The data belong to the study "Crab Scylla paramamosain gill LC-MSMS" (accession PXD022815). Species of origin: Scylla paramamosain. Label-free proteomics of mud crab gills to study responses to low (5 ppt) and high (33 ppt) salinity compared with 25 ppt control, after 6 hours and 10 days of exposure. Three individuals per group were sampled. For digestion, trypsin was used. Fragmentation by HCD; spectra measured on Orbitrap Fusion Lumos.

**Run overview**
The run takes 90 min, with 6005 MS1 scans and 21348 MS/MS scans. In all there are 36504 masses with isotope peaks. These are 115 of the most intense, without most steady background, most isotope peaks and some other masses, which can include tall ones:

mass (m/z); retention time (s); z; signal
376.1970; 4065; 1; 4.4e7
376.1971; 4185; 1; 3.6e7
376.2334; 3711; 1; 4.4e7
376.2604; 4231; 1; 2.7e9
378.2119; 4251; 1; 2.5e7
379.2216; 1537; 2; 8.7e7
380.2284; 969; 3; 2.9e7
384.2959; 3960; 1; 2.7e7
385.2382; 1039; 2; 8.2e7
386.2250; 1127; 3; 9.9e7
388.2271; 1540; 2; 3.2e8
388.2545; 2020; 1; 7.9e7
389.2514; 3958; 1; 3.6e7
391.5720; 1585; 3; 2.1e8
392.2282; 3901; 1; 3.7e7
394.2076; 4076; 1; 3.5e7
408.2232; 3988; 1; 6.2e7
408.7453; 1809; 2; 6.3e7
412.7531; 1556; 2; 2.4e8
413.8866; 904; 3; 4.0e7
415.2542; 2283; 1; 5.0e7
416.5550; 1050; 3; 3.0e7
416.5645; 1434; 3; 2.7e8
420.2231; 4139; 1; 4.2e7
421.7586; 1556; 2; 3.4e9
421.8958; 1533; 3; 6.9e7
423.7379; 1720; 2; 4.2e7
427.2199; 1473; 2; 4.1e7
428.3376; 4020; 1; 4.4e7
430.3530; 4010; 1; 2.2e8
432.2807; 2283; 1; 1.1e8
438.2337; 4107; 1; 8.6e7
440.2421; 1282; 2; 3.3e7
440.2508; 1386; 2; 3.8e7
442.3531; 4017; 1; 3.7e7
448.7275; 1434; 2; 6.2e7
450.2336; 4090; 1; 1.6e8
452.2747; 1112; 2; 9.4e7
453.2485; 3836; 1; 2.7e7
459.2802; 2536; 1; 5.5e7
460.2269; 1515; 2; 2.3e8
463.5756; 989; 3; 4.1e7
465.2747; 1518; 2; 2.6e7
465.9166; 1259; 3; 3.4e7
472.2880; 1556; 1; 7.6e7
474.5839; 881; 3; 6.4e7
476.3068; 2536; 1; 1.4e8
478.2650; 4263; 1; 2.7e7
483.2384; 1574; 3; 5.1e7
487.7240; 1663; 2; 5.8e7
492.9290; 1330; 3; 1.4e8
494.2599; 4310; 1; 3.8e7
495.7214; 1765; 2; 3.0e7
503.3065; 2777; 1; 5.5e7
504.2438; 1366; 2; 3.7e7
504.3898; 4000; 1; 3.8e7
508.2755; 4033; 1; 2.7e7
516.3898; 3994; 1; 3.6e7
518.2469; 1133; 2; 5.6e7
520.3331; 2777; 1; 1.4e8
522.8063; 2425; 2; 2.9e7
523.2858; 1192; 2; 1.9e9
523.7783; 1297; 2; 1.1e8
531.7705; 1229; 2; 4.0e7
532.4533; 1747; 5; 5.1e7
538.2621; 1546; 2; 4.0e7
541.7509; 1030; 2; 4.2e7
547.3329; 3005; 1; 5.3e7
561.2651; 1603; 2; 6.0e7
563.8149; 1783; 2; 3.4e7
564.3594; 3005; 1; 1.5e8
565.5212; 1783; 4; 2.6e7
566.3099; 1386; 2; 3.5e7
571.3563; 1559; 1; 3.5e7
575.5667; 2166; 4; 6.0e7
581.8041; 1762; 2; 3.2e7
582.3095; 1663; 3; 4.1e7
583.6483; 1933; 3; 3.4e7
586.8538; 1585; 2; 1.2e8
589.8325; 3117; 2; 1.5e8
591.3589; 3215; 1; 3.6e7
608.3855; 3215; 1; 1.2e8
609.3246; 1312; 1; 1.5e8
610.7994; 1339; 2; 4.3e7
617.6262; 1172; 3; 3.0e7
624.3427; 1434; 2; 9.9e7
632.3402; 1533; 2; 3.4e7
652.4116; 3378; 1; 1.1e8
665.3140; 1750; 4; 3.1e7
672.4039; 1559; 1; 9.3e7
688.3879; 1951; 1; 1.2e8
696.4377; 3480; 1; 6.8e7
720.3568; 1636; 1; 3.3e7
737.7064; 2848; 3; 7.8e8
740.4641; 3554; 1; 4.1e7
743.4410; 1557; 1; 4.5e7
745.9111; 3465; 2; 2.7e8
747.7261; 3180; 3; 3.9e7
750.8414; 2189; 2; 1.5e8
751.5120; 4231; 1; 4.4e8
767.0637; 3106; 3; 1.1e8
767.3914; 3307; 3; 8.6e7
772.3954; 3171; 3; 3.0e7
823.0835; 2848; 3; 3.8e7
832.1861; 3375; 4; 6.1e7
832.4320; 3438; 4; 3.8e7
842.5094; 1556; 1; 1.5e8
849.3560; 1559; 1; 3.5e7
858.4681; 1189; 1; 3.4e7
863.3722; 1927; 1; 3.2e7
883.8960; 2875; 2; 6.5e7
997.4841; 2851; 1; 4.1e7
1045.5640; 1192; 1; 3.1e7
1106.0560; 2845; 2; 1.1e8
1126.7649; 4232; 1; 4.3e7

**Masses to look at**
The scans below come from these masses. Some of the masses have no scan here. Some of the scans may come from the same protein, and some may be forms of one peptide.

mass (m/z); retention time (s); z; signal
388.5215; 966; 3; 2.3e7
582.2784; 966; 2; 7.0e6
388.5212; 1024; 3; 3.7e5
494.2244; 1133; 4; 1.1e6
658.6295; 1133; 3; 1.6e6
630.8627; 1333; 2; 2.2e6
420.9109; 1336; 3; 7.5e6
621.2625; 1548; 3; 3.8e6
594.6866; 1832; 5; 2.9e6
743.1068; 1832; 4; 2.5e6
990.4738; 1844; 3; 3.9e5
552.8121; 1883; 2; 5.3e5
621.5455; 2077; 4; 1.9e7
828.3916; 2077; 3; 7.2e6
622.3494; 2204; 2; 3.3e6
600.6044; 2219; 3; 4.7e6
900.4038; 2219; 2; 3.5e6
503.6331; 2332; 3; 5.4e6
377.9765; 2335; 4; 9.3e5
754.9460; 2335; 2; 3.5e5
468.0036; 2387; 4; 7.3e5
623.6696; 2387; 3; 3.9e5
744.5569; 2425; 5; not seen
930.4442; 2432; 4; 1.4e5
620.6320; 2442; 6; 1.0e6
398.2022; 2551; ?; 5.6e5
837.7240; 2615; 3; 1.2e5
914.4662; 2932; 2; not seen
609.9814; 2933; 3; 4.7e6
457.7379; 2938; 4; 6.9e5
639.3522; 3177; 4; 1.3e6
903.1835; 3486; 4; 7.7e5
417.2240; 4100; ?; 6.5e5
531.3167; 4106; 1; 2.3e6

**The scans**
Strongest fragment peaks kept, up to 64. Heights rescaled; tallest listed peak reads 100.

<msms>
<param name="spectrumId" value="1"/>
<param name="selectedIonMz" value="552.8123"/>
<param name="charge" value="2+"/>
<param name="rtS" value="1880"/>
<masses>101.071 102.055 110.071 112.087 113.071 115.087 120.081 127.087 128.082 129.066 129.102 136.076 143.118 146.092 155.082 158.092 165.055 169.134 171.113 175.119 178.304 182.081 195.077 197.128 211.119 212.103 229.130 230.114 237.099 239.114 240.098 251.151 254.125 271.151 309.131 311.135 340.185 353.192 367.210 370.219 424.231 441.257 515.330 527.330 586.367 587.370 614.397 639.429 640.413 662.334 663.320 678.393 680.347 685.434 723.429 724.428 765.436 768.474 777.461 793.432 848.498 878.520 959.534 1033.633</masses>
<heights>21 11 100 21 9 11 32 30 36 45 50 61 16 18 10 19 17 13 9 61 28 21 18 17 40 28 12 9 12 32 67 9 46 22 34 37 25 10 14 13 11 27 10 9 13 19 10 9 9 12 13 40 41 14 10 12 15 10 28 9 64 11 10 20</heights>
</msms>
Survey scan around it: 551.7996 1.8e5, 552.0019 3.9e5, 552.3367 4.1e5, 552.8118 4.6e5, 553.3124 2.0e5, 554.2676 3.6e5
Peak identities:
182.081 → y1
678.393 → y5
777.461 → y6
848.498 → y7
959.534 → y8-NH3
239.114 → b2-H2O
240.098 → b2-NH3
311.135 → b3-NH3
680.347 → b6-NH3
340.185 → b6-H2O^2
793.432 → b7-NH3
101.071 → a1
229.130 → a2
370.219 → internal VNR
441.257 → internal AVNR
112.087 → imm(R-NH3)
136.076 → imm(Y)
Suggested sequence: QQAVNRLLY
Conf.: 0.99
Source protein: Tyrosinase copper-binding domain-containing protein (O3P69_004988, A0AAW0UDF1)

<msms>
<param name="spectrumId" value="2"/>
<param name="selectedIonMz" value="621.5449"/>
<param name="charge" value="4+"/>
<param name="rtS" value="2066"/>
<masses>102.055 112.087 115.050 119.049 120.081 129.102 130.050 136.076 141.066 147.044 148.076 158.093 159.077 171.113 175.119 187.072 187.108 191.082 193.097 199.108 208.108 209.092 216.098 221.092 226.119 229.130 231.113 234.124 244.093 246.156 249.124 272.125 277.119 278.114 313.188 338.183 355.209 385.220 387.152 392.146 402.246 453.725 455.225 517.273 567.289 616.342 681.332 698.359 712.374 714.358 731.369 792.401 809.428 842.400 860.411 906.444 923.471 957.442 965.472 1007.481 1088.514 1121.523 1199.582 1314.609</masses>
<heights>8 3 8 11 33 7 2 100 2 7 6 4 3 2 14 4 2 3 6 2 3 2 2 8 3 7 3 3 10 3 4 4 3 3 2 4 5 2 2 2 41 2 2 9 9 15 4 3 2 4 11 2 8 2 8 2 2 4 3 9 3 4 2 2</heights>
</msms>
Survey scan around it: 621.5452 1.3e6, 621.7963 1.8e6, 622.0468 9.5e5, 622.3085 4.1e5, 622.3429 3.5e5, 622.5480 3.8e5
Peak identities:
175.119 → y1
246.156 → y2
402.246 → y4
517.273 → y5
616.342 → y6
731.369 → y7
860.411 → y8
1007.481 → y9
1121.523 → y10
455.225 → y12^3
965.472 → y17^2
221.092 → b2
278.114 → b3
158.093 → y1-NH3
229.130 → y2-NH3
385.220 → y4-NH3
842.400 → y8-H2O
193.097 → a2
115.050 → internal GG
159.077 → internal GE-CO
171.113 → internal VA
187.072 → internal GE
199.108 → internal PT
244.093 → internal GGE
249.124 → internal EF-CO
272.125 → internal VDG
277.119 → internal EF
355.209 → internal PTR
387.152 → internal DVDG
392.146 → internal FED
567.289 → internal PTRPD
681.332 → internal PTRPDN
102.055 → imm(E)
112.087 → imm(R-NH3)
120.081 → imm(F)
136.076 → imm(Y)
Suggested sequence: YGGEFPTRPDNKNFEDVDGVAR
Conf.: 0.99
Source protein: Tyrosinase copper-binding domain-containing protein (O3P69_004988, A0AAW0UDF1)

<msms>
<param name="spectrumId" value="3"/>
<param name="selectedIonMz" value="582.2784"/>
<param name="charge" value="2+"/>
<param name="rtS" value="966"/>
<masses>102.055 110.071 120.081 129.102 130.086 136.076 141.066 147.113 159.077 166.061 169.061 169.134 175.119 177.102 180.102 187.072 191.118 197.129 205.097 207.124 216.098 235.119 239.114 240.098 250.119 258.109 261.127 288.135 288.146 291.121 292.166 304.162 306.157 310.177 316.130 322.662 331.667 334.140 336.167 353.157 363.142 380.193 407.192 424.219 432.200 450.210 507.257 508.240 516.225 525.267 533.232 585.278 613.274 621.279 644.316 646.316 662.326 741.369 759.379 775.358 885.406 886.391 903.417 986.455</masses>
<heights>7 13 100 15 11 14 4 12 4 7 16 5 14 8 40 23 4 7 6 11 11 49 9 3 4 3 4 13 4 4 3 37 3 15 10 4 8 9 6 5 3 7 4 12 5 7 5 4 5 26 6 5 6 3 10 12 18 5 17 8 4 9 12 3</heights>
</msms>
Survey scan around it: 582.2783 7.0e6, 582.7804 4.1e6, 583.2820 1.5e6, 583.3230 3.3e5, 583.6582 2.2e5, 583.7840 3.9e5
Peak identities:
147.113 → y1
310.177 → y2
424.219 → y3
525.267 → y4
662.326 → y5
331.667 → y5^2
759.379 → y6
380.193 → y6^2
187.072 → b2
334.140 → b3
129.102 → y1-H2O
130.086 → y1-NH3
292.166 → y2-H2O
407.192 → y3-NH3
507.257 → y4-H2O
508.240 → y4-NH3
644.316 → y5-H2O
322.662 → y5-H2O^2
741.369 → y6-H2O
169.061 → b2-H2O
316.130 → b3-H2O
621.279 → b6-H2O
102.055 → a1
159.077 → a2
177.102 → internal GF-CO
205.097 → internal GF
207.124 → internal PH-CO
216.098 → internal TN
235.119 → internal PH
239.114 → internal HT
306.157 → internal APH
336.167 → internal PHT
353.157 → internal HTN
450.210 → internal PHTN
613.274 → internal PHTNY
110.071 → imm(H)
120.081 → imm(F)
136.076 → imm(Y)
Suggested sequence: EGFAPHTNYK
Conf.: 0.99
Source protein: Tyrosinase copper-binding domain-containing protein (O3P69_004988, A0AAW0UDF1)
Probably mixed in: LM(ox)QELNDER (2+, m/z 582.27): y1 175.119, b2 261.127, y2 304.162, y4 533.232, y5 646.316, y6 775.358, y7 903.417

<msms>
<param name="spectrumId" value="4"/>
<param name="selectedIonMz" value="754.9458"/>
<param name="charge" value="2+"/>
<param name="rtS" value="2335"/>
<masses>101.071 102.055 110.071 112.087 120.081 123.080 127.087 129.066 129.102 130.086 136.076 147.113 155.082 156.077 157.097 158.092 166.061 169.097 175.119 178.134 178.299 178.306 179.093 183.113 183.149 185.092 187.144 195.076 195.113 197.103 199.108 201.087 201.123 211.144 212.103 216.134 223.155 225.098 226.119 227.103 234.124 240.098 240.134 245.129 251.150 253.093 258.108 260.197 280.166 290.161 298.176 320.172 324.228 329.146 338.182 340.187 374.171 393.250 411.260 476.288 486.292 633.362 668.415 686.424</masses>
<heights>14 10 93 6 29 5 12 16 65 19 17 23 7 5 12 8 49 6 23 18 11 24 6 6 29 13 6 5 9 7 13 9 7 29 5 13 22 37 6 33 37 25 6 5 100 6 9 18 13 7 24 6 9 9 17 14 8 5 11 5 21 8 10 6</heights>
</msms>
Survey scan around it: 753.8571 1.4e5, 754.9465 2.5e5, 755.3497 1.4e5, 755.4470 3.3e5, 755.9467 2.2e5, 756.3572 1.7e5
Peak identities:
147.113 → y1
260.197 → y2
486.292 → y4
633.362 → y5
251.150 → b2
338.182 → b3
129.102 → y1-H2O
130.086 → y1-NH3
320.172 → b3-H2O
223.155 → a2
280.166 → internal SPI-H2O
298.176 → internal SPI
324.228 → internal PIL
340.187 → internal PEL
374.171 → internal FPE
411.260 → internal SPIL
476.288 → internal LSKF
686.424 → internal PILSKF
102.055 → imm(E)
110.071 → imm(H)
120.081 → imm(F)
Suggested sequence: IHSPILSKFPELK
Conf.: 0.98
Source protein: Tyrosinase copper-binding domain-containing protein (O3P69_004988, A0AAW0UDF1)

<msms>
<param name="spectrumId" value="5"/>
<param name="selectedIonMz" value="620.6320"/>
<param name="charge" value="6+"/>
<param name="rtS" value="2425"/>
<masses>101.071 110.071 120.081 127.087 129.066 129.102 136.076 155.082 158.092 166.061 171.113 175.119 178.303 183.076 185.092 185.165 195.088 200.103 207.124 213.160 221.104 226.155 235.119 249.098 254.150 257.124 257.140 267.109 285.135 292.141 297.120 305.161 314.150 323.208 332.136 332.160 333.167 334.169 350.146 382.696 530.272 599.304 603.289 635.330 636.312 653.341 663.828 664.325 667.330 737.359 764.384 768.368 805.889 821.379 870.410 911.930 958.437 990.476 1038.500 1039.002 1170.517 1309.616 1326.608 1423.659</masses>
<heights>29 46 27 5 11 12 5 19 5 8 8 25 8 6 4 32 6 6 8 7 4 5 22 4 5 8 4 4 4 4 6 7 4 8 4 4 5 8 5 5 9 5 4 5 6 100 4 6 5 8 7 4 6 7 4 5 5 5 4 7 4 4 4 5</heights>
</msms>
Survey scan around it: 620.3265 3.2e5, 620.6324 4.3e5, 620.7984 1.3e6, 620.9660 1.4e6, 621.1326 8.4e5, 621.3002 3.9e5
Peak identities:
175.119 → y1
653.341 → y5
768.368 → y6
599.304 → y10^2
663.828 → y11^2
737.359 → y12^2
805.889 → y13^2
870.410 → y14^2
213.160 → b2
990.476 → b19^2
158.092 → y1-NH3
305.161 → y2-NH3
635.330 → y5-H2O
636.312 → y5-NH3
1309.616 → y11-NH3
323.208 → b4-H2O
185.165 → a2
127.087 → internal PG-CO
129.066 → internal GA
155.082 → internal PG
171.113 → internal LG
185.092 → internal PS
195.088 → internal HG
200.103 → internal AQ
207.124 → internal PH-CO
235.119 → internal PH
249.098 → internal EH-H2O
254.150 → internal PGV
257.124 → internal GAQ
257.140 → internal HF-CO
267.109 → internal EH
285.135 → internal HF
292.141 → internal PHG
314.150 → internal PSF-H2O
332.160 → internal PSF
350.146 → internal DPH
101.071 → imm(Q)
110.071 → imm(H)
120.081 → imm(F)
664.325 → y11^2 13C
Suggested sequence: VLGAQADPHGKFNM(ox)PPGVM(ox)EHFETATRDPSFFR
Conf.: 0.90
Source protein: Tyrosinase copper-binding domain-containing protein (O3P69_004988, A0AAW0UDF1)

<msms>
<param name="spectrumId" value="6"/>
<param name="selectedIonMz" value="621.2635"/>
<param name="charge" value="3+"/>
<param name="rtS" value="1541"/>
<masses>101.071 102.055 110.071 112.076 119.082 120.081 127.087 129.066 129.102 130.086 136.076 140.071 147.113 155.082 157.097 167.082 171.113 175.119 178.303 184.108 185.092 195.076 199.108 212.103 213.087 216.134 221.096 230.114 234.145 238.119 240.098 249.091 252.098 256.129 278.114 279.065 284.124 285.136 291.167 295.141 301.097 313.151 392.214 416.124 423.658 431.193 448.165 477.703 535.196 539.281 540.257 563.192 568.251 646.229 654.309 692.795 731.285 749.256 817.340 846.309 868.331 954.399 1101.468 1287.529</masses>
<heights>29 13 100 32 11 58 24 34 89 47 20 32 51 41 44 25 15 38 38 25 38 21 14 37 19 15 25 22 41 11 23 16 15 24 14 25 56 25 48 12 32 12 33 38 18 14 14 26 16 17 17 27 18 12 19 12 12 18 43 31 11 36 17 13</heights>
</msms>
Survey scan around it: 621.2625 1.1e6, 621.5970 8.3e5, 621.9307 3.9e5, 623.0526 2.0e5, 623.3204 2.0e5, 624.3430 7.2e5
Peak identities:
147.113 → y1
234.145 → y2
291.167 → y3
392.214 → y4
539.281 → y5
654.309 → y6
817.340 → y7
954.399 → y8
477.703 → y8^2
1101.468 → y9
1287.529 → y11
692.795 → y12^2
249.091 → b2
129.102 → y1-H2O
130.086 → y1-NH3
216.134 → y2-H2O
185.092 → b2-CH4SO
313.151 → b3-CH4SO
221.096 → a2
238.119 → internal TPG-H2O
256.129 → internal TPG
284.124 → internal PGE
416.124 → internal HM(diox)D
431.193 → internal PGEF
448.165 → internal FHM(diox)
563.192 → internal FHM(diox)D
568.251 → internal PGEFH
731.285 → internal PGEFHM(diox)
101.071 → imm(Q)
102.055 → imm(E)
110.071 → imm(H)
120.081 → imm(F)
Suggested sequence: M(ox)TQTPGEFHM(diox)DFTGSK
Conf.: 0.90
Source protein: Tyrosinase copper-binding domain-containing protein (O3P69_004988, A0AAW0UDF1)

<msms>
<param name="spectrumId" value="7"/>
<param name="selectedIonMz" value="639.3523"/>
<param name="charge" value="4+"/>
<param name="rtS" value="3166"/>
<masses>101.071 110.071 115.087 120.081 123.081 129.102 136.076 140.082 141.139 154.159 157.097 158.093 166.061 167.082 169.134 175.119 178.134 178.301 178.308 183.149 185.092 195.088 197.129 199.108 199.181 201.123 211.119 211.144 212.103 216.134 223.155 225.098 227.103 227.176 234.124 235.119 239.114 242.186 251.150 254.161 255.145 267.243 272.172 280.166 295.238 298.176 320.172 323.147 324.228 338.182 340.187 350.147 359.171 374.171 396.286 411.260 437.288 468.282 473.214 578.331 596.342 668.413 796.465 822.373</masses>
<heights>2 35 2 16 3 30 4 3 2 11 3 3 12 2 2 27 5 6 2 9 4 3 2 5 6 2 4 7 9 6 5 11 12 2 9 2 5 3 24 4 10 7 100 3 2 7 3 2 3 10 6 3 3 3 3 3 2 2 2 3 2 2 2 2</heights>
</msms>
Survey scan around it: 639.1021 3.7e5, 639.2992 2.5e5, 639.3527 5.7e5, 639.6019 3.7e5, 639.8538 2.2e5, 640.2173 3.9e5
Peak identities:
175.119 → y1
272.172 → y2
822.373 → y7
251.150 → b2
338.182 → b3
158.093 → y1-NH3
254.161 → y2-H2O
255.145 → y2-NH3
359.171 → y6-H2O^2
320.172 → b3-H2O
223.155 → a2
157.097 → internal SP-CO
167.082 → internal SP-H2O
183.149 → internal PI-CO
185.092 → internal SP
199.108 → internal PE-CO
199.181 → internal IL-CO
201.123 → internal LS
211.144 → internal PI
216.134 → internal SK
225.098 → internal HS
227.103 → internal PE
227.176 → internal IL
242.186 → internal LK
280.166 → internal SPI-H2O
298.176 → internal SPI
324.228 → internal PIL
340.187 → internal PEL
374.171 → internal FPE
411.260 → internal SPIL
468.282 → internal PELK
596.342 → internal PELKQ
101.071 → imm(Q)
110.071 → imm(H)
120.081 → imm(F)
Suggested sequence: IHSPILSKFPELKQLSNSFDPR as its M+1 isotope
Conf.: 0.60
Source protein: Tyrosinase copper-binding domain-containing protein (O3P69_004988, A0AAW0UDF1), if the peptide is right

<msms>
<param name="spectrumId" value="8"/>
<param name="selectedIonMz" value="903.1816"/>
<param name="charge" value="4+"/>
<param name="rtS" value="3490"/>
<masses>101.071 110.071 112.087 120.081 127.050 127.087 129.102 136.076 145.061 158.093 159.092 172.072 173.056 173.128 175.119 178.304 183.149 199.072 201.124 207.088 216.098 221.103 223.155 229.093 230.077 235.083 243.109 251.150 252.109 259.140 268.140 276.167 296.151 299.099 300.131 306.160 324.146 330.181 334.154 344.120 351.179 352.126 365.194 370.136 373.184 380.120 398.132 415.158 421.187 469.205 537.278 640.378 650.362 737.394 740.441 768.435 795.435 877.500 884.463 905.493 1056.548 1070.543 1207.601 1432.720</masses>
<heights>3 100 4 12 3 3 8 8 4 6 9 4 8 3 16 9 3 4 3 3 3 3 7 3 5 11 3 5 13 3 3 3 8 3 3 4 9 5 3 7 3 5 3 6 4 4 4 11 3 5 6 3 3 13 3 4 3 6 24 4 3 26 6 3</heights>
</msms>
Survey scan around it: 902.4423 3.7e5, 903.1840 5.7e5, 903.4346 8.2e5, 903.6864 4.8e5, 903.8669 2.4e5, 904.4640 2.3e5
Peak identities:
175.119 → y1
276.167 → y2
537.278 → y4
650.362 → y5
737.394 → y6
884.463 → y7
1070.543 → y8
1207.601 → y9
1056.548 → y17^2
173.056 → b2
230.077 → b3
344.120 → b4
415.158 → b5
158.093 → y1-NH3
259.140 → y2-NH3
373.184 → y3-NH3
398.132 → b5-NH3
145.061 → a2
172.072 → internal GN
173.128 → internal SL-CO
201.124 → internal SL
216.098 → internal NT
223.155 → internal HL-CO
229.093 → internal GGN
243.109 → internal GNA
251.150 → internal HL
252.109 → internal NH
296.151 → internal HW-CO
300.131 → internal GGNA
306.160 → internal WF-CO
324.146 → internal HW
334.154 → internal WF
351.179 → internal VNH
365.194 → internal NHL
421.187 → internal WFS
101.071 → imm(Q)
110.071 → imm(H)
112.087 → imm(R-NH3)
120.081 → imm(F)
159.092 → imm(W)
Suggested sequence: DGGNAVNHLM(ox)DELDAGRLLEQHHWFSLFNTR as its M+1 isotope
Conf.: 0.65
Other possibilities: DGGNAVN(deam)HLM(ox)DELDAGRLLEQHHWFSLFNTR - 0.20
Source protein: Tyrosinase copper-binding domain-containing protein (O3P69_004988, A0AAW0UDF1)

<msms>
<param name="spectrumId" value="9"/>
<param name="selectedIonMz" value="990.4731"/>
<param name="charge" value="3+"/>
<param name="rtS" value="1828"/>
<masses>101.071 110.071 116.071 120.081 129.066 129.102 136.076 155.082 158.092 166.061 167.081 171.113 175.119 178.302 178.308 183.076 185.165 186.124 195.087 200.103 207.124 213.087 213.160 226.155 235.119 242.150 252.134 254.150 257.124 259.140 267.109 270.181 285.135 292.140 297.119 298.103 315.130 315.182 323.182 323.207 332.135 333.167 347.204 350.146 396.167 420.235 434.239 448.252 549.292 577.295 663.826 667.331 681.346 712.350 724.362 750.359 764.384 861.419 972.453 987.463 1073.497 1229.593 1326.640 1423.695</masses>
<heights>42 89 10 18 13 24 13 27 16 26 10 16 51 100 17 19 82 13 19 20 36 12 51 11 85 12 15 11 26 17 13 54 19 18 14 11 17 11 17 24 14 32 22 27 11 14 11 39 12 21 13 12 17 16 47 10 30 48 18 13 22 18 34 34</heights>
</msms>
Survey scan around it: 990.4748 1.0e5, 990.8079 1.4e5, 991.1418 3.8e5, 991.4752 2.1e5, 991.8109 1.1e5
Peak identities:
175.119 → y1
347.204 → y3
448.252 → y4
577.295 → y5
724.362 → y6
861.419 → y7
213.160 → b2
270.181 → b3
158.092 → y1-NH3
259.140 → y2-NH3
972.453 → y8-H2O
1073.497 → y9-CH4SO
1229.593 → y11-CH4SO
1326.640 → y12-CH4SO
1423.695 → y13-CH4SO
323.207 → b4-H2O
185.165 → a2
242.150 → internal LGA
252.134 → internal PPG
254.150 → internal PGV
257.124 → internal GAQ
292.140 → internal PHG
315.130 → internal QAD
323.182 → internal HGK
350.146 → internal DPH
420.235 → internal PHGK
681.346 → internal PHGKFN
101.071 → imm(Q)
110.071 → imm(H)
120.081 → imm(F)
Suggested sequence: VLGAQADPHGKFNM(ox)PPGVM(ox)EHFETATR
Conf.: 0.90
Source protein: Tyrosinase copper-binding domain-containing protein (O3P69_004988, A0AAW0UDF1)

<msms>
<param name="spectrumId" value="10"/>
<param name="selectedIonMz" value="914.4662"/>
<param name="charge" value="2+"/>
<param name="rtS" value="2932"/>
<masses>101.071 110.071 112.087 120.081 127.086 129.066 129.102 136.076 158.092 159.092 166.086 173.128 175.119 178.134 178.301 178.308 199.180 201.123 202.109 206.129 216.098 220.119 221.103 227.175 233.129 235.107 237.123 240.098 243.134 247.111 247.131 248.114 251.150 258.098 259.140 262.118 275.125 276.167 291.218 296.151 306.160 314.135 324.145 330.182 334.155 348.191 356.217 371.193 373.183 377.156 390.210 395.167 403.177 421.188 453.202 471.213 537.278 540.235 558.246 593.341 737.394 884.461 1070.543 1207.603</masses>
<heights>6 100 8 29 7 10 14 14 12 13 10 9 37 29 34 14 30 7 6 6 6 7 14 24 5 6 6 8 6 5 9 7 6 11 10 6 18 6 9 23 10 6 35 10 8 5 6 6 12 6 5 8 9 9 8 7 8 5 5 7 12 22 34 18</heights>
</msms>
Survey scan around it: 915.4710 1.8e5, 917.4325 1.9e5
Peak identities:
175.119 → y1
276.167 → y2
390.210 → y3
537.278 → y4
737.394 → y6
884.461 → y7
1070.543 → y8
1207.603 → y9
227.175 → b2
356.217 → b3
158.092 → y1-NH3
259.140 → y2-NH3
373.183 → y3-NH3
199.180 → a2
173.128 → internal SL-CO
201.123 → internal SL
216.098 → internal NT
235.107 → internal FS
243.134 → internal LE
247.131 → internal HH-CO
262.118 → internal FN
275.125 → internal HH
296.151 → internal HW-CO
306.160 → internal WF-CO
324.145 → internal HW
330.182 → internal FSL-H2O
334.155 → internal WF
348.191 → internal FSL
371.193 → internal LEQ
377.156 → internal EQH-H2O
395.167 → internal EQH
403.177 → internal WFS-H2O
421.188 → internal WFS
471.213 → internal HWF
558.246 → internal HWFS
101.071 → imm(Q)
110.071 → imm(H)
112.087 → imm(R-NH3)
120.081 → imm(F)
159.092 → imm(W)
Suggested sequence: LLEQHHWFSLFNTR
Conf.: 0.99
Source protein: Tyrosinase copper-binding domain-containing protein (O3P69_004988, A0AAW0UDF1)

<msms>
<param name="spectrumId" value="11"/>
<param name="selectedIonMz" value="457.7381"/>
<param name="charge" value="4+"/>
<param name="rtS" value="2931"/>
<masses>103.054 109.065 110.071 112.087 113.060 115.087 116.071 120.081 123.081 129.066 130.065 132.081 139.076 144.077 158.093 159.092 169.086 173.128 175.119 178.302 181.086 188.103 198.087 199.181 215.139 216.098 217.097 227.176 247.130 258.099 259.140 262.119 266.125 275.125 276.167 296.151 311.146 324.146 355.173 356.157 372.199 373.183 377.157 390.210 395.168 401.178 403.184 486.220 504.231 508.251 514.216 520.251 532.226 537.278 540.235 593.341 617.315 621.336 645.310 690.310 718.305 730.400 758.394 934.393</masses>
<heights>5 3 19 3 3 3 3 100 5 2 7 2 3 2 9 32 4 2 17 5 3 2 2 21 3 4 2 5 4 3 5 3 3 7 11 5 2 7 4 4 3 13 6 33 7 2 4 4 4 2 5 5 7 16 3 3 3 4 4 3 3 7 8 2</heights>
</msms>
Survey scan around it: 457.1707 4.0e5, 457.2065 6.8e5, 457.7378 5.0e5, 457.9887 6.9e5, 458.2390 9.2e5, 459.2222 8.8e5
Same neutral mass as scan 10, in a different charge state and at about the same time. Shared peaks include that scan's b2, y1, y2, y3 and y4.
Peak identities:
175.119 → y1
276.167 → y2
390.210 → y3
537.278 → y4
227.176 → b2
621.336 → b5
758.394 → b6
158.093 → y1-NH3
259.140 → y2-NH3
372.199 → y3-H2O
373.183 → y3-NH3
520.251 → y4-NH3
199.181 → a2
593.341 → a5
730.400 → a6
188.103 → internal NT-CO
198.087 → internal NT-H2O
216.098 → internal NT
247.130 → internal HH-CO
262.119 → internal FN
266.125 → internal QH
275.125 → internal HH
296.151 → internal HW-CO
324.146 → internal HW
377.157 → internal EQH-H2O
395.168 → internal EQH
403.184 → internal QHH
508.251 → internal LEQH
532.226 → internal EQHH
110.071 → imm(H)
112.087 → imm(R-NH3)
120.081 → imm(F)
159.092 → imm(W)
Suggested sequence: LLEQHHWFSLFNTR
Conf.: 0.99
Source protein: Tyrosinase copper-binding domain-containing protein (O3P69_004988, A0AAW0UDF1)

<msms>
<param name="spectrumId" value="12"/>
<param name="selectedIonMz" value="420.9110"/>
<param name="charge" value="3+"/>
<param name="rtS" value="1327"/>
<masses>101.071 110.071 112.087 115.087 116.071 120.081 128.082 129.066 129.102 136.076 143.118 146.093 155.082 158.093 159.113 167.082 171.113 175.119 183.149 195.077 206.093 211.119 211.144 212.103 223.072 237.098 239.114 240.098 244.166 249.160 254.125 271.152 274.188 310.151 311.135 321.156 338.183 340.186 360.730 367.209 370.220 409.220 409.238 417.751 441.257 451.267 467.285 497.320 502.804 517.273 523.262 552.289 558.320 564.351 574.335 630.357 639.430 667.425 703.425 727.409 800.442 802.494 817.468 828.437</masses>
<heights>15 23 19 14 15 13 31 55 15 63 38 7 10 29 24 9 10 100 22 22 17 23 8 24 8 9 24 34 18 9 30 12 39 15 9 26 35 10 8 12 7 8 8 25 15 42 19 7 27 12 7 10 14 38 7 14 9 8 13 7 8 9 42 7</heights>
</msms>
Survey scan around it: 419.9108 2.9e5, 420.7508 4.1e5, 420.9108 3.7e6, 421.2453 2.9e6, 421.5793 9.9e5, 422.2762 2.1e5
Peak identities:
175.119 → y1
338.183 → y2
451.267 → y3
564.351 → y4
360.730 → y5^2
417.751 → y6^2
467.285 → y7^2
502.804 → y8^2
158.093 → y1-NH3
321.156 → y2-NH3
703.425 → y5-NH3
817.468 → y6-NH3
409.238 → y6-NH3^2
558.320 → y9-NH3^2
239.114 → b2-H2O
240.098 → b2-NH3
310.151 → b3-H2O
311.135 → b3-NH3
409.220 → b4-H2O
523.262 → b5-H2O
340.186 → b6-H2O^2
101.071 → a1
143.118 → internal AV-CO
171.113 → internal AV
271.152 → internal NR
370.220 → internal VNR
441.257 → internal AVNR
497.320 → internal NRLL
112.087 → imm(R-NH3)
136.076 → imm(Y)
Suggested sequence: QQAVNRLLYR
Conf.: 0.99
Source protein: Tyrosinase copper-binding domain-containing protein (O3P69_004988, A0AAW0UDF1)

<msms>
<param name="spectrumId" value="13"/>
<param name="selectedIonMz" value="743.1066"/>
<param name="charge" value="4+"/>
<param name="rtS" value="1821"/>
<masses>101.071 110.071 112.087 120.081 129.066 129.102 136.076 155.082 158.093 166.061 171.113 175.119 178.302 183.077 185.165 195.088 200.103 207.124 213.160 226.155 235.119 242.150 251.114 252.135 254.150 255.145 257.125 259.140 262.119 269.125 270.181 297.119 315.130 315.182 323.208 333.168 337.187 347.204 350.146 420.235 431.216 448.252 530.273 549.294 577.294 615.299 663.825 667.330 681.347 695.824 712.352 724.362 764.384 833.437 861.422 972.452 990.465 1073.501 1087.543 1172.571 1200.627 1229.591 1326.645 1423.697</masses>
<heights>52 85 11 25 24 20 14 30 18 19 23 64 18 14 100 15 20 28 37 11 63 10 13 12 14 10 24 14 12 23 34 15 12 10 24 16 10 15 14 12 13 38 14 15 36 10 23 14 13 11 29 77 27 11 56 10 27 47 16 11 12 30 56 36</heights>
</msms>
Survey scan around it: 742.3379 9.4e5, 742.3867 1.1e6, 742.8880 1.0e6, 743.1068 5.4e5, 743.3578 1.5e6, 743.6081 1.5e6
Same neutral mass as scan 9, in a different charge state and at about the same time. The peaks in common include scan 9's b2, b3, y1, y3, y4, y5, y6 and y7.
Peak identities:
175.119 → y1
347.204 → y3
448.252 → y4
577.294 → y5
724.362 → y6
861.422 → y7
431.216 → y7^2
990.465 → y8
695.824 → y12^2
213.160 → b2
270.181 → b3
158.093 → y1-NH3
259.140 → y2-NH3
972.452 → y8-H2O
1073.501 → y9-CH4SO
1172.571 → y10-CH4SO
1229.591 → y11-CH4SO
1326.645 → y12-CH4SO
663.825 → y12-CH4SO^2
1423.697 → y13-CH4SO
323.208 → b4-H2O
185.165 → a2
129.066 → internal GA
155.082 → internal PG
171.113 → internal LG
195.088 → internal HG
200.103 → internal AQ
207.124 → internal PH-CO
235.119 → internal PH
242.150 → internal LGA
252.135 → internal PPG
254.150 → internal PGV
257.125 → internal GAQ
262.119 → internal FN
315.130 → internal QAD
350.146 → internal DPH
420.235 → internal PHGK
681.347 → internal PHGKFN
101.071 → imm(Q)
110.071 → imm(H)
112.087 → imm(R-NH3)
120.081 → imm(F)
Suggested sequence: VLGAQADPHGKFNM(ox)PPGVM(ox)EHFETATR
Conf.: 0.90
Source protein: Tyrosinase copper-binding domain-containing protein (O3P69_004988, A0AAW0UDF1)

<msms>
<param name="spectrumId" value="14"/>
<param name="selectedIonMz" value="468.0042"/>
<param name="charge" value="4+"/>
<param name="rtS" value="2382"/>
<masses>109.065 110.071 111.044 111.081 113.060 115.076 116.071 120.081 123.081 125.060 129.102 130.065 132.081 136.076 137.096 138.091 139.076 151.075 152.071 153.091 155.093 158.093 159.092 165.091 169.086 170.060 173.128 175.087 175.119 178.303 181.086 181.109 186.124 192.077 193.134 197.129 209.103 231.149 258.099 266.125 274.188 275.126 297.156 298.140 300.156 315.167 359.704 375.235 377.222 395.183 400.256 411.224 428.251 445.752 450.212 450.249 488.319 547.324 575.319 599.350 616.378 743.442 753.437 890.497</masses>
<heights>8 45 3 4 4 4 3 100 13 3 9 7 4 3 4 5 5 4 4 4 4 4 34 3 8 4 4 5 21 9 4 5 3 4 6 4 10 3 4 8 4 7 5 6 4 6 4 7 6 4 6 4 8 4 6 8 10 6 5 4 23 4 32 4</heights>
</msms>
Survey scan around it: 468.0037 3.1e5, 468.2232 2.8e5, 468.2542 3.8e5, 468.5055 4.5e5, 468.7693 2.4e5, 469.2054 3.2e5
Peak identities:
175.119 → y1
274.188 → y2
375.235 → y3
488.319 → y4
616.378 → y5
753.437 → y6
377.222 → y6^2
890.497 → y7
445.752 → y7^2
186.124 → b2
315.167 → b3
428.251 → b4
575.319 → b5
158.093 → y1-NH3
599.350 → y5-NH3
297.156 → b3-H2O
298.140 → b3-NH3
411.224 → b4-NH3
400.256 → a4
547.324 → a5
181.109 → internal AH-CO
209.103 → internal AH
266.125 → internal HQ
275.126 → internal HH
300.156 → internal GEL
395.183 → internal WAH
110.071 → imm(H)
120.081 → imm(F)
159.092 → imm(W)
Suggested sequence: KGELFFWAHHQLTVR
Conf.: 0.99
Source protein: Tyrosinase copper-binding domain-containing protein (O3P69_004988, A0AAW0UDF1)

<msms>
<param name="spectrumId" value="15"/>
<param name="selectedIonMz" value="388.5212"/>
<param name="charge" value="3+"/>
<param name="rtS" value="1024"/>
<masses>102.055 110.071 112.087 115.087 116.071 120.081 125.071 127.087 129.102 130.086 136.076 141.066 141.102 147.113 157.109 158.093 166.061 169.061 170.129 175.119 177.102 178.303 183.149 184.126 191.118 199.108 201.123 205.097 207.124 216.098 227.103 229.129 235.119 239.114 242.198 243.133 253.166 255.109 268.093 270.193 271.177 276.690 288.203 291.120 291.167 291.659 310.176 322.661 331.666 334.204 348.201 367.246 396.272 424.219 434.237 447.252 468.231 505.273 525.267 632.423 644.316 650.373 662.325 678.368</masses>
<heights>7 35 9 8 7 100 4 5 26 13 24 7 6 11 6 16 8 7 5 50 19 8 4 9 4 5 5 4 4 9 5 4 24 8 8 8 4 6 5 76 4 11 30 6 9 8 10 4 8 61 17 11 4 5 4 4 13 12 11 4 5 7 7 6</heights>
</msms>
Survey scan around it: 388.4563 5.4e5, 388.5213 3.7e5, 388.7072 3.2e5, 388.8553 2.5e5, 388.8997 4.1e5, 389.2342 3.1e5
Same neutral mass as scan 3, in a different charge state. The peaks in common include that scan's y1, y2, y3, y4, y5 and y5^2.
Peak identities:
147.113 → y1
310.176 → y2
424.219 → y3
525.267 → y4
662.325 → y5
331.666 → y5^2
129.102 → y1-H2O
130.086 → y1-NH3
644.316 → y5-H2O
322.661 → y5-H2O^2
169.061 → b2-H2O
102.055 → a1
110.071 → imm(H)
120.081 → imm(F)
136.076 → imm(Y)
Suggested sequence: EGFAPHTNYK
Conf.: 0.99
Source protein: Tyrosinase copper-binding domain-containing protein (O3P69_004988, A0AAW0UDF1)

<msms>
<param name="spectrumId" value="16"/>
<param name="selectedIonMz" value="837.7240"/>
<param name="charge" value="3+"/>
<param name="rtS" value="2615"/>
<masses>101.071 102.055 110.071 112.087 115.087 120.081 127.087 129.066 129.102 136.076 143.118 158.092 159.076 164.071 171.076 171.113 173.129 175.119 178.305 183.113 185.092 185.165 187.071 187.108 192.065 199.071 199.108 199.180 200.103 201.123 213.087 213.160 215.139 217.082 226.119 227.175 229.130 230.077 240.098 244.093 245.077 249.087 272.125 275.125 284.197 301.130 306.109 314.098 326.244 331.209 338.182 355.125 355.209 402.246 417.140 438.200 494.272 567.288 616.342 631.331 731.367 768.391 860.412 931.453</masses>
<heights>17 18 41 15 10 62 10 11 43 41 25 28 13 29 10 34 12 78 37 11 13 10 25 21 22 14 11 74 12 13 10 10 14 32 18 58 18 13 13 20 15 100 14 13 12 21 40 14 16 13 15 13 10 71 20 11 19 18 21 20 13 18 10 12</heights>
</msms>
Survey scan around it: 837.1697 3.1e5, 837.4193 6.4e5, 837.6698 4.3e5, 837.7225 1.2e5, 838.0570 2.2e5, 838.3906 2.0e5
Peak identities:
175.119 → y1
402.246 → y4
616.342 → y6
731.367 → y7
860.412 → y8
192.065 → b1
249.087 → b2
306.109 → b3
158.092 → y1-NH3
229.130 → y2-NH3
417.140 → b4-H2O
164.071 → a1
244.093 → internal GGE
272.125 → internal VDG
355.209 → internal PTR
567.288 → internal PTRPD
102.055 → imm(E)
112.087 → imm(R-NH3)
120.081 → imm(F)
136.076 → imm(Y)
Suggested sequence: (fo)-YGGEFPTRPDNKNFEDVDGVAR
Conf.: 0.40
Source protein: Tyrosinase copper-binding domain-containing protein (O3P69_004988, A0AAW0UDF1), if the peptide is right

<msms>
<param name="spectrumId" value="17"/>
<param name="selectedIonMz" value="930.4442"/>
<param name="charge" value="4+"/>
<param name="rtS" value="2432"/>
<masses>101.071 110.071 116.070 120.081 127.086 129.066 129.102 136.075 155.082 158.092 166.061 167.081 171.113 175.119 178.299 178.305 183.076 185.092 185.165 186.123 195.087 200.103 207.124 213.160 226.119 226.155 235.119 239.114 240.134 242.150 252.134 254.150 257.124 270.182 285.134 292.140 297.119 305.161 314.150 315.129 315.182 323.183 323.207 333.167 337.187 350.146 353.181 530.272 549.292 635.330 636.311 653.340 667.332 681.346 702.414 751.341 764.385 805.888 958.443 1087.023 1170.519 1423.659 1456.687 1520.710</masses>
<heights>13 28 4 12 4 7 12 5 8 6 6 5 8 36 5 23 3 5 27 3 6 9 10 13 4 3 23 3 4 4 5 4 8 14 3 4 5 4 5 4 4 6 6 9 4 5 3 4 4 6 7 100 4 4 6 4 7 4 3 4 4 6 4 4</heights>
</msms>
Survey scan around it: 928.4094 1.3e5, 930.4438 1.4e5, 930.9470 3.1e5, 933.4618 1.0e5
Same neutral mass as scan 5, in a different charge state and at about the same time. Recurring here: that scan's b2, y1, y5 and y13^2.
Peak identities:
175.119 → y1
653.340 → y5
805.888 → y13^2
213.160 → b2
270.182 → b3
158.092 → y1-NH3
305.161 → y2-NH3
635.330 → y5-H2O
636.311 → y5-NH3
751.341 → y6-NH3
1456.687 → y12-NH3
323.207 → b4-H2O
185.165 → a2
127.086 → internal PG-CO
129.066 → internal GA
155.082 → internal PG
167.081 → internal PS-H2O
171.113 → internal LG
185.092 → internal PS
186.123 → internal GK
195.087 → internal HG
200.103 → internal AQ
207.124 → internal PH-CO
235.119 → internal PH
242.150 → internal LGA
252.134 → internal PPG
254.150 → internal PGV
257.124 → internal GAQ
285.134 → internal HF
292.140 → internal PHG
315.129 → internal QAD
323.183 → internal HGK
350.146 → internal DPH
681.346 → internal PHGKFN
101.071 → imm(Q)
110.071 → imm(H)
120.081 → imm(F)
Suggested sequence: VLGAQADPHGKFNM(ox)PPGVM(ox)EHFETATRDPSFFR
Conf.: 0.60
Source protein: Tyrosinase copper-binding domain-containing protein (O3P69_004988, A0AAW0UDF1), if the peptide is right

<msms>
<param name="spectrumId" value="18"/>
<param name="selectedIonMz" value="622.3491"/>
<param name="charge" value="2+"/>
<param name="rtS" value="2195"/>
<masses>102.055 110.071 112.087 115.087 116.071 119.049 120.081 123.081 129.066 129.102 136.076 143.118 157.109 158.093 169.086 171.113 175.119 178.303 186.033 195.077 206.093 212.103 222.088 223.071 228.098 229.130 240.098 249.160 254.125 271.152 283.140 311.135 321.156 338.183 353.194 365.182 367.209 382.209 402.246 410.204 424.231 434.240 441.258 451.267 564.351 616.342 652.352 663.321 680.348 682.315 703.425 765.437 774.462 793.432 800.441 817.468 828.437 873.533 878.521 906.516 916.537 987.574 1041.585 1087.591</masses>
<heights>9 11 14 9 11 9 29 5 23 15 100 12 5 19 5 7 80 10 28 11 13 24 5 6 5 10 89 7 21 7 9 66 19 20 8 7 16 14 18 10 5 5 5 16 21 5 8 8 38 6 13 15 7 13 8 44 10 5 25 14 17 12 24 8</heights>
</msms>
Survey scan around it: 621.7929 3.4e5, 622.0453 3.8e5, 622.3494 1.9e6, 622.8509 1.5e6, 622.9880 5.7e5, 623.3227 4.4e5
Against scan 12, the neutral mass is about 17.03 Da lighter. Shared peaks include that scan's y1, y2, y3 and y4.
Peak identities:
175.119 → y1
338.183 → y2
451.267 → y3
564.351 → y4
240.098 → b2
311.135 → b3
410.204 → b4
680.348 → b6
793.432 → b7
906.516 → b8
157.109 → y1-H2O
158.093 → y1-NH3
321.156 → y2-NH3
434.240 → y3-NH3
703.425 → y5-NH3
817.468 → y6-NH3
916.537 → y7-NH3
987.574 → y8-NH3
222.088 → b2-H2O
223.071 → b2-NH3
663.321 → b6-NH3
212.103 → a2
283.140 → a3
382.209 → a4
652.352 → a6
765.437 → a7
878.521 → a8
143.118 → internal AV-CO
171.113 → internal AV
271.152 → internal NR
441.258 → internal AVNR
112.087 → imm(R-NH3)
136.076 → imm(Y)
Suggested sequence: (pyro)-QQAVNRLLYR
Conf.: 0.99
Source protein: Tyrosinase copper-binding domain-containing protein (O3P69_004988, A0AAW0UDF1)

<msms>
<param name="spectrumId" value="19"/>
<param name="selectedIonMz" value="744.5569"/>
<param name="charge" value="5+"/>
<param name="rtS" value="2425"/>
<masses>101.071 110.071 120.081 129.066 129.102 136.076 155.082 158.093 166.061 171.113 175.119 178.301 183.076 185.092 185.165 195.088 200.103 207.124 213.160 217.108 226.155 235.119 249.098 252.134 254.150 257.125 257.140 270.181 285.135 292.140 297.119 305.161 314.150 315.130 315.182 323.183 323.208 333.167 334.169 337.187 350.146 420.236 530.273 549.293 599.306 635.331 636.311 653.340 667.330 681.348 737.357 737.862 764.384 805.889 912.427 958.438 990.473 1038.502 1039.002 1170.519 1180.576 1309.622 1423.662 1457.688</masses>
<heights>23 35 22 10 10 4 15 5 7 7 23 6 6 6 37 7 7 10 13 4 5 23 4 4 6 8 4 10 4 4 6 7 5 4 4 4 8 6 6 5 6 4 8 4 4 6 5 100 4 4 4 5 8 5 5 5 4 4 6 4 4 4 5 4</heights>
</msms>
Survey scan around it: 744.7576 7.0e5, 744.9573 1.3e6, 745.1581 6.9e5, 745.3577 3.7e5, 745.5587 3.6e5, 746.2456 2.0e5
The same neutral mass as scan 5, in a different charge state and at about the same time. Shared peaks include that scan's b2, b19^2, y1, y5, y10^2, y12^2 and y13^2.
Peak identities:
175.119 → y1
653.340 → y5
599.306 → y10^2
737.357 → y12^2
805.889 → y13^2
213.160 → b2
270.181 → b3
990.473 → b19^2
158.093 → y1-NH3
305.161 → y2-NH3
635.331 → y5-H2O
636.311 → y5-NH3
1180.576 → y10-NH3
1309.622 → y11-NH3
323.208 → b4-H2O
185.165 → a2
129.066 → internal GA
155.082 → internal PG
171.113 → internal LG
185.092 → internal PS
195.088 → internal HG
200.103 → internal AQ
207.124 → internal PH-CO
235.119 → internal PH
252.134 → internal PPG
254.150 → internal PGV
257.125 → internal GAQ
257.140 → internal HF-CO
285.135 → internal HF
292.140 → internal PHG
315.130 → internal QAD
323.183 → internal HGK
350.146 → internal DPH
420.236 → internal PHGK
681.348 → internal PHGKFN
101.071 → imm(Q)
110.071 → imm(H)
120.081 → imm(F)
737.862 → y12^2 13C
Suggested sequence: VLGAQADPHGKFNM(ox)PPGVM(ox)EHFETATRDPSFFR
Conf.: 0.90
Source protein: Tyrosinase copper-binding domain-containing protein (O3P69_004988, A0AAW0UDF1)

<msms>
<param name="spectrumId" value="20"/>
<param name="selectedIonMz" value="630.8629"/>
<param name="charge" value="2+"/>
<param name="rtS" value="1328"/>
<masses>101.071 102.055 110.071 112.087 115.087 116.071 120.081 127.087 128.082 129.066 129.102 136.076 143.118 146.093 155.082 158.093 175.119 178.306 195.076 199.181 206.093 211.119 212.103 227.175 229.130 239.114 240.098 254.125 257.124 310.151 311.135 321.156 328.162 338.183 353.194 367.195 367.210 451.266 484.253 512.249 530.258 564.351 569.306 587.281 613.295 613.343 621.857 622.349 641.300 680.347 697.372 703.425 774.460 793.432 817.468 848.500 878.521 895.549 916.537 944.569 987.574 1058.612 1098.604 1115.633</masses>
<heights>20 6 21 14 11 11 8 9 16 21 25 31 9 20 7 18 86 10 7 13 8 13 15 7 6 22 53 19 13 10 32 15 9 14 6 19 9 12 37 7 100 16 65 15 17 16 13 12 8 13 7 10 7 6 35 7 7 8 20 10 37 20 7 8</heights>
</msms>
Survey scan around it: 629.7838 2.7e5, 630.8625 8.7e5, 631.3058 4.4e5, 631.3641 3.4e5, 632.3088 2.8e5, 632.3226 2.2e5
The same neutral mass as scan 12, at another charge and at about the same time. The peaks in common include scan 12's y1, y2, y3 and y4.
Peak identities:
175.119 → y1
338.183 → y2
451.266 → y3
564.351 → y4
257.124 → b2
328.162 → b3
697.372 → b6
158.093 → y1-NH3
321.156 → y2-NH3
703.425 → y5-NH3
817.468 → y6-NH3
916.537 → y7-NH3
987.574 → y8-NH3
1115.633 → y9-NH3
239.114 → b2-H2O
240.098 → b2-NH3
310.151 → b3-H2O
311.135 → b3-NH3
680.347 → b6-NH3
793.432 → b7-NH3
101.071 → a1
229.130 → a2
621.857 → p-H2O^2
622.349 → p-NH3^2
199.181 → internal LL-CO
227.175 → internal LL
112.087 → imm(R-NH3)
136.076 → imm(Y)
Suggested sequence: QQAVNRLLYR
Conf.: 0.99
Source protein: Tyrosinase copper-binding domain-containing protein (O3P69_004988, A0AAW0UDF1)

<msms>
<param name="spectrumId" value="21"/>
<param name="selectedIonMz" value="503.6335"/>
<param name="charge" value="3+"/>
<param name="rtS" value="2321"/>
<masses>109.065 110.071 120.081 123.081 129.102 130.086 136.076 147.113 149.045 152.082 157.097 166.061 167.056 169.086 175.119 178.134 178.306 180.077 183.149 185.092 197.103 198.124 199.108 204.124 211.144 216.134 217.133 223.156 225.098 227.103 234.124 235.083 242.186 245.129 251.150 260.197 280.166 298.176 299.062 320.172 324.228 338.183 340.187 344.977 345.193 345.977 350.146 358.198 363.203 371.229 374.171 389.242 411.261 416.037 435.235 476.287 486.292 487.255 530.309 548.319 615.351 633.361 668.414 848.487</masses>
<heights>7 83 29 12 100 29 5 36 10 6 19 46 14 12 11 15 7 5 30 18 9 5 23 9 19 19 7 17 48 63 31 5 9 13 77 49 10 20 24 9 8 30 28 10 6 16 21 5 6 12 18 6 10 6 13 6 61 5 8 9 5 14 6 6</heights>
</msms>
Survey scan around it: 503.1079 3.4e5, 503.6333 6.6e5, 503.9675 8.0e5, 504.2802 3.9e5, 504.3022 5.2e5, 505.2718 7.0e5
The same neutral mass as scan 4, in a different charge state and at about the same time. The peaks in common include scan 4's b2, b3, y1, y2, y4 and y5.
Peak identities:
147.113 → y1
260.197 → y2
389.242 → y3
486.292 → y4
633.361 → y5
848.487 → y7
251.150 → b2
338.183 → b3
435.235 → b4
548.319 → b5
129.102 → y1-H2O
130.086 → y1-NH3
242.186 → y2-H2O
371.229 → y3-H2O
615.351 → y5-H2O
320.172 → b3-H2O
530.309 → b5-H2O
223.156 → a2
280.166 → internal SPI-H2O
298.176 → internal SPI
324.228 → internal PIL
340.187 → internal PEL
345.193 → internal SKF-H2O
363.203 → internal SKF
374.171 → internal FPE
411.261 → internal SPIL
476.287 → internal LSKF
487.255 → internal FPEL
110.071 → imm(H)
120.081 → imm(F)
Suggested sequence: IHSPILSKFPELK
Conf.: 0.99
Source protein: Tyrosinase copper-binding domain-containing protein (O3P69_004988, A0AAW0UDF1)

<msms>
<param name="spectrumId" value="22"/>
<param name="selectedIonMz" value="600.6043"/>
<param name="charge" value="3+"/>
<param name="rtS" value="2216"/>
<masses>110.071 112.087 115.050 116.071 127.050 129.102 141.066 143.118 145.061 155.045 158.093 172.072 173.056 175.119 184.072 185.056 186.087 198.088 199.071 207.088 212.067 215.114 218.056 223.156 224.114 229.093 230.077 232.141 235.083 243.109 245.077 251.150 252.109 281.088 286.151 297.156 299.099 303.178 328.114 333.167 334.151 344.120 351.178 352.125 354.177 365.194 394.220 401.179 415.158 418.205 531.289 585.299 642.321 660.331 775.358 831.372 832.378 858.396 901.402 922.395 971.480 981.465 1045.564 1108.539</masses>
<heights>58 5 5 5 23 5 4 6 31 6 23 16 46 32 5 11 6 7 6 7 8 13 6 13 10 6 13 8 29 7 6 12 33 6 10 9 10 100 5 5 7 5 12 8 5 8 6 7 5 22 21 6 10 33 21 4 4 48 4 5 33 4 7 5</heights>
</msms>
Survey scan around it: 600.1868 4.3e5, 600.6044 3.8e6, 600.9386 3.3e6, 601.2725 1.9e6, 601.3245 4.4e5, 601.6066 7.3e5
Peak identities:
175.119 → y1
232.141 → y2
303.178 → y3
418.205 → y4
531.289 → y5
660.331 → y6
775.358 → y7
922.395 → y8
173.056 → b2
230.077 → b3
344.120 → b4
415.158 → b5
158.093 → y1-NH3
215.114 → y2-NH3
286.151 → y3-NH3
401.179 → y4-NH3
642.321 → y6-H2O
858.396 → y8-CH4SO
971.480 → y9-CH4SO
1108.539 → y10-CH4SO
155.045 → b2-H2O
212.067 → b3-H2O
145.061 → a2
115.050 → internal GG
172.072 → internal GN
186.087 → internal NA
223.156 → internal HL-CO
224.114 → internal NH-CO
229.093 → internal GGN
243.109 → internal GNA
245.077 → internal DE
251.150 → internal HL
252.109 → internal NH
351.178 → internal VNH
365.194 → internal NHL
110.071 → imm(H)
112.087 → imm(R-NH3)
Suggested sequence: DGGNAVNHLM(ox)DELDAGR
Conf.: 0.99
Source protein: Tyrosinase copper-binding domain-containing protein (O3P69_004988, A0AAW0UDF1)

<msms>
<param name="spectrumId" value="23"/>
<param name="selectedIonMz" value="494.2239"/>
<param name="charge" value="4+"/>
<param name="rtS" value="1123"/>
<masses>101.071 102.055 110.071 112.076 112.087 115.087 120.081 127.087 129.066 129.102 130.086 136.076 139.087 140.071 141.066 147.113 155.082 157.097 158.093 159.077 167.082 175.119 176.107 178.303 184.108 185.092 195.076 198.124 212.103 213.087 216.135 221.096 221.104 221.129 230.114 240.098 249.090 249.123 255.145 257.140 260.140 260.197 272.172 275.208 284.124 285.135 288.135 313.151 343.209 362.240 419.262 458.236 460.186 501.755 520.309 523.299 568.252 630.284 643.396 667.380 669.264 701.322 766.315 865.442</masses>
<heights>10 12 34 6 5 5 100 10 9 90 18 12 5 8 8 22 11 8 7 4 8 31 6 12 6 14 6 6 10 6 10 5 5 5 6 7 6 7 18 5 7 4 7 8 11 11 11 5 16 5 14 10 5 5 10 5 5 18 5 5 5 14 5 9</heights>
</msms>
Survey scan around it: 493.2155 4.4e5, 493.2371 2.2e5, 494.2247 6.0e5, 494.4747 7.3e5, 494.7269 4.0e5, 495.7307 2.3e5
Peak identities:
147.113 → y1
275.208 → y2
362.240 → y3
419.262 → y4
520.309 → y5
667.380 → y6
249.090 → b2
129.102 → y1-H2O
130.086 → y1-NH3
865.442 → y8-CH4SO
185.092 → b2-CH4SO
313.151 → b3-CH4SO
460.186 → b4-H2O
221.096 → a2
284.124 → internal PGE
568.252 → internal PGEFH
101.071 → imm(Q)
102.055 → imm(E)
110.071 → imm(H)
120.081 → imm(F)
Suggested sequence: M(ox)TQTPGEFHM(ox)DFTGSKK
Conf.: 0.90
Source protein: Tyrosinase copper-binding domain-containing protein (O3P69_004988, A0AAW0UDF1)

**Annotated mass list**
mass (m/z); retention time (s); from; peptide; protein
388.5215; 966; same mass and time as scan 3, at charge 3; EGFAPHTNYK; Tyrosinase copper-binding domain-containing protein (A0AAW0UDF1)
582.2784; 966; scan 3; EGFAPHTNYK; Tyrosinase copper-binding domain-containing protein (A0AAW0UDF1)
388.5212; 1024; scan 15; EGFAPHTNYK; Tyrosinase copper-binding domain-containing protein (A0AAW0UDF1)
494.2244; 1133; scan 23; M(ox)TQTPGEFHM(ox)DFTGSKK; Tyrosinase copper-binding domain-containing protein (A0AAW0UDF1)
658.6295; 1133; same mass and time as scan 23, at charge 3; M(ox)TQTPGEFHM(ox)DFTGSKK; Tyrosinase copper-binding domain-containing protein (A0AAW0UDF1)
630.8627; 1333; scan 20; QQAVNRLLYR; Tyrosinase copper-binding domain-containing protein (A0AAW0UDF1)
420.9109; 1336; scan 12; QQAVNRLLYR; Tyrosinase copper-binding domain-containing protein (A0AAW0UDF1)
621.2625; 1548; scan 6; M(ox)TQTPGEFHM(diox)DFTGSK; Tyrosinase copper-binding domain-containing protein (A0AAW0UDF1)
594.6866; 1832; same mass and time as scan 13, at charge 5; VLGAQADPHGKFNM(ox)PPGVM(ox)EHFETATR; Tyrosinase copper-binding domain-containing protein (A0AAW0UDF1)
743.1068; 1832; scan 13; VLGAQADPHGKFNM(ox)PPGVM(ox)EHFETATR; Tyrosinase copper-binding domain-containing protein (A0AAW0UDF1)
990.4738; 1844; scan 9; VLGAQADPHGKFNM(ox)PPGVM(ox)EHFETATR; Tyrosinase copper-binding domain-containing protein (A0AAW0UDF1)
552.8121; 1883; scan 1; QQAVNRLLY; Tyrosinase copper-binding domain-containing protein (A0AAW0UDF1)
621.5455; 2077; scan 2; YGGEFPTRPDNKNFEDVDGVAR; Tyrosinase copper-binding domain-containing protein (A0AAW0UDF1)
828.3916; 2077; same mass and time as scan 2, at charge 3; YGGEFPTRPDNKNFEDVDGVAR; Tyrosinase copper-binding domain-containing protein (A0AAW0UDF1)
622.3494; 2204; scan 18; (pyro)-QQAVNRLLYR; Tyrosinase copper-binding domain-containing protein (A0AAW0UDF1)
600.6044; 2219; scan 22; DGGNAVNHLM(ox)DELDAGR; Tyrosinase copper-binding domain-containing protein (A0AAW0UDF1)
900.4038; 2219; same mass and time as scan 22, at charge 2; DGGNAVNHLM(ox)DELDAGR; Tyrosinase copper-binding domain-containing protein (A0AAW0UDF1)
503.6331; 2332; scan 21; IHSPILSKFPELK; Tyrosinase copper-binding domain-containing protein (A0AAW0UDF1)
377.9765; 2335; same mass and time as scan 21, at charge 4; IHSPILSKFPELK; Tyrosinase copper-binding domain-containing protein (A0AAW0UDF1)
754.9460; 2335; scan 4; IHSPILSKFPELK; Tyrosinase copper-binding domain-containing protein (A0AAW0UDF1)
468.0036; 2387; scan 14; KGELFFWAHHQLTVR; Tyrosinase copper-binding domain-containing protein (A0AAW0UDF1)
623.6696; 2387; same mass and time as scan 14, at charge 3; KGELFFWAHHQLTVR; Tyrosinase copper-binding domain-containing protein (A0AAW0UDF1)
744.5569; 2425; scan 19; VLGAQADPHGKFNM(ox)PPGVM(ox)EHFETATRDPSFFR; Tyrosinase copper-binding domain-containing protein (A0AAW0UDF1)
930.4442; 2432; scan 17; VLGAQADPHGKFNM(ox)PPGVM(ox)EHFETATRDPSFFR (uncertain); Tyrosinase copper-binding domain-containing protein (A0AAW0UDF1), if the peptide is right
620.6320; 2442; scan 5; VLGAQADPHGKFNM(ox)PPGVM(ox)EHFETATRDPSFFR; Tyrosinase copper-binding domain-containing protein (A0AAW0UDF1)
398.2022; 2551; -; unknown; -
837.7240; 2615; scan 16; (fo)-YGGEFPTRPDNKNFEDVDGVAR (only a guess); Tyrosinase copper-binding domain-containing protein (A0AAW0UDF1), if the peptide is right
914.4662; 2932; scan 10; LLEQHHWFSLFNTR; Tyrosinase copper-binding domain-containing protein (A0AAW0UDF1)
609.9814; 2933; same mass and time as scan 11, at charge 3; LLEQHHWFSLFNTR; Tyrosinase copper-binding domain-containing protein (A0AAW0UDF1)
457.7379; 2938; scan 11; LLEQHHWFSLFNTR; Tyrosinase copper-binding domain-containing protein (A0AAW0UDF1)
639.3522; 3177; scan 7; IHSPILSKFPELKQLSNSFDPR as its M+1 isotope (uncertain); Tyrosinase copper-binding domain-containing protein (A0AAW0UDF1), if the peptide is right
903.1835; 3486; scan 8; DGGNAVNHLM(ox)DELDAGRLLEQHHWFSLFNTR as its M+1 isotope (uncertain); Tyrosinase copper-binding domain-containing protein (A0AAW0UDF1)
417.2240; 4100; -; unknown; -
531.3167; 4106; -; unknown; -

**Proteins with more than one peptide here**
- Scans 1, 2, 3, 4, 5, 6, 8, 9, 10, 11, 12, 13, 14, 15, 18, 19, 20, 21, 22 and 23: 13 peptides of Tyrosinase copper-binding domain-containing protein (O3P69_004988, A0AAW0UDF1). These scans cover residues 25-47, 64-94, 175-191, 229-243, 267-298 and 363-395 of its 834 residues. Scans 7, 16 and 17 may belong here too.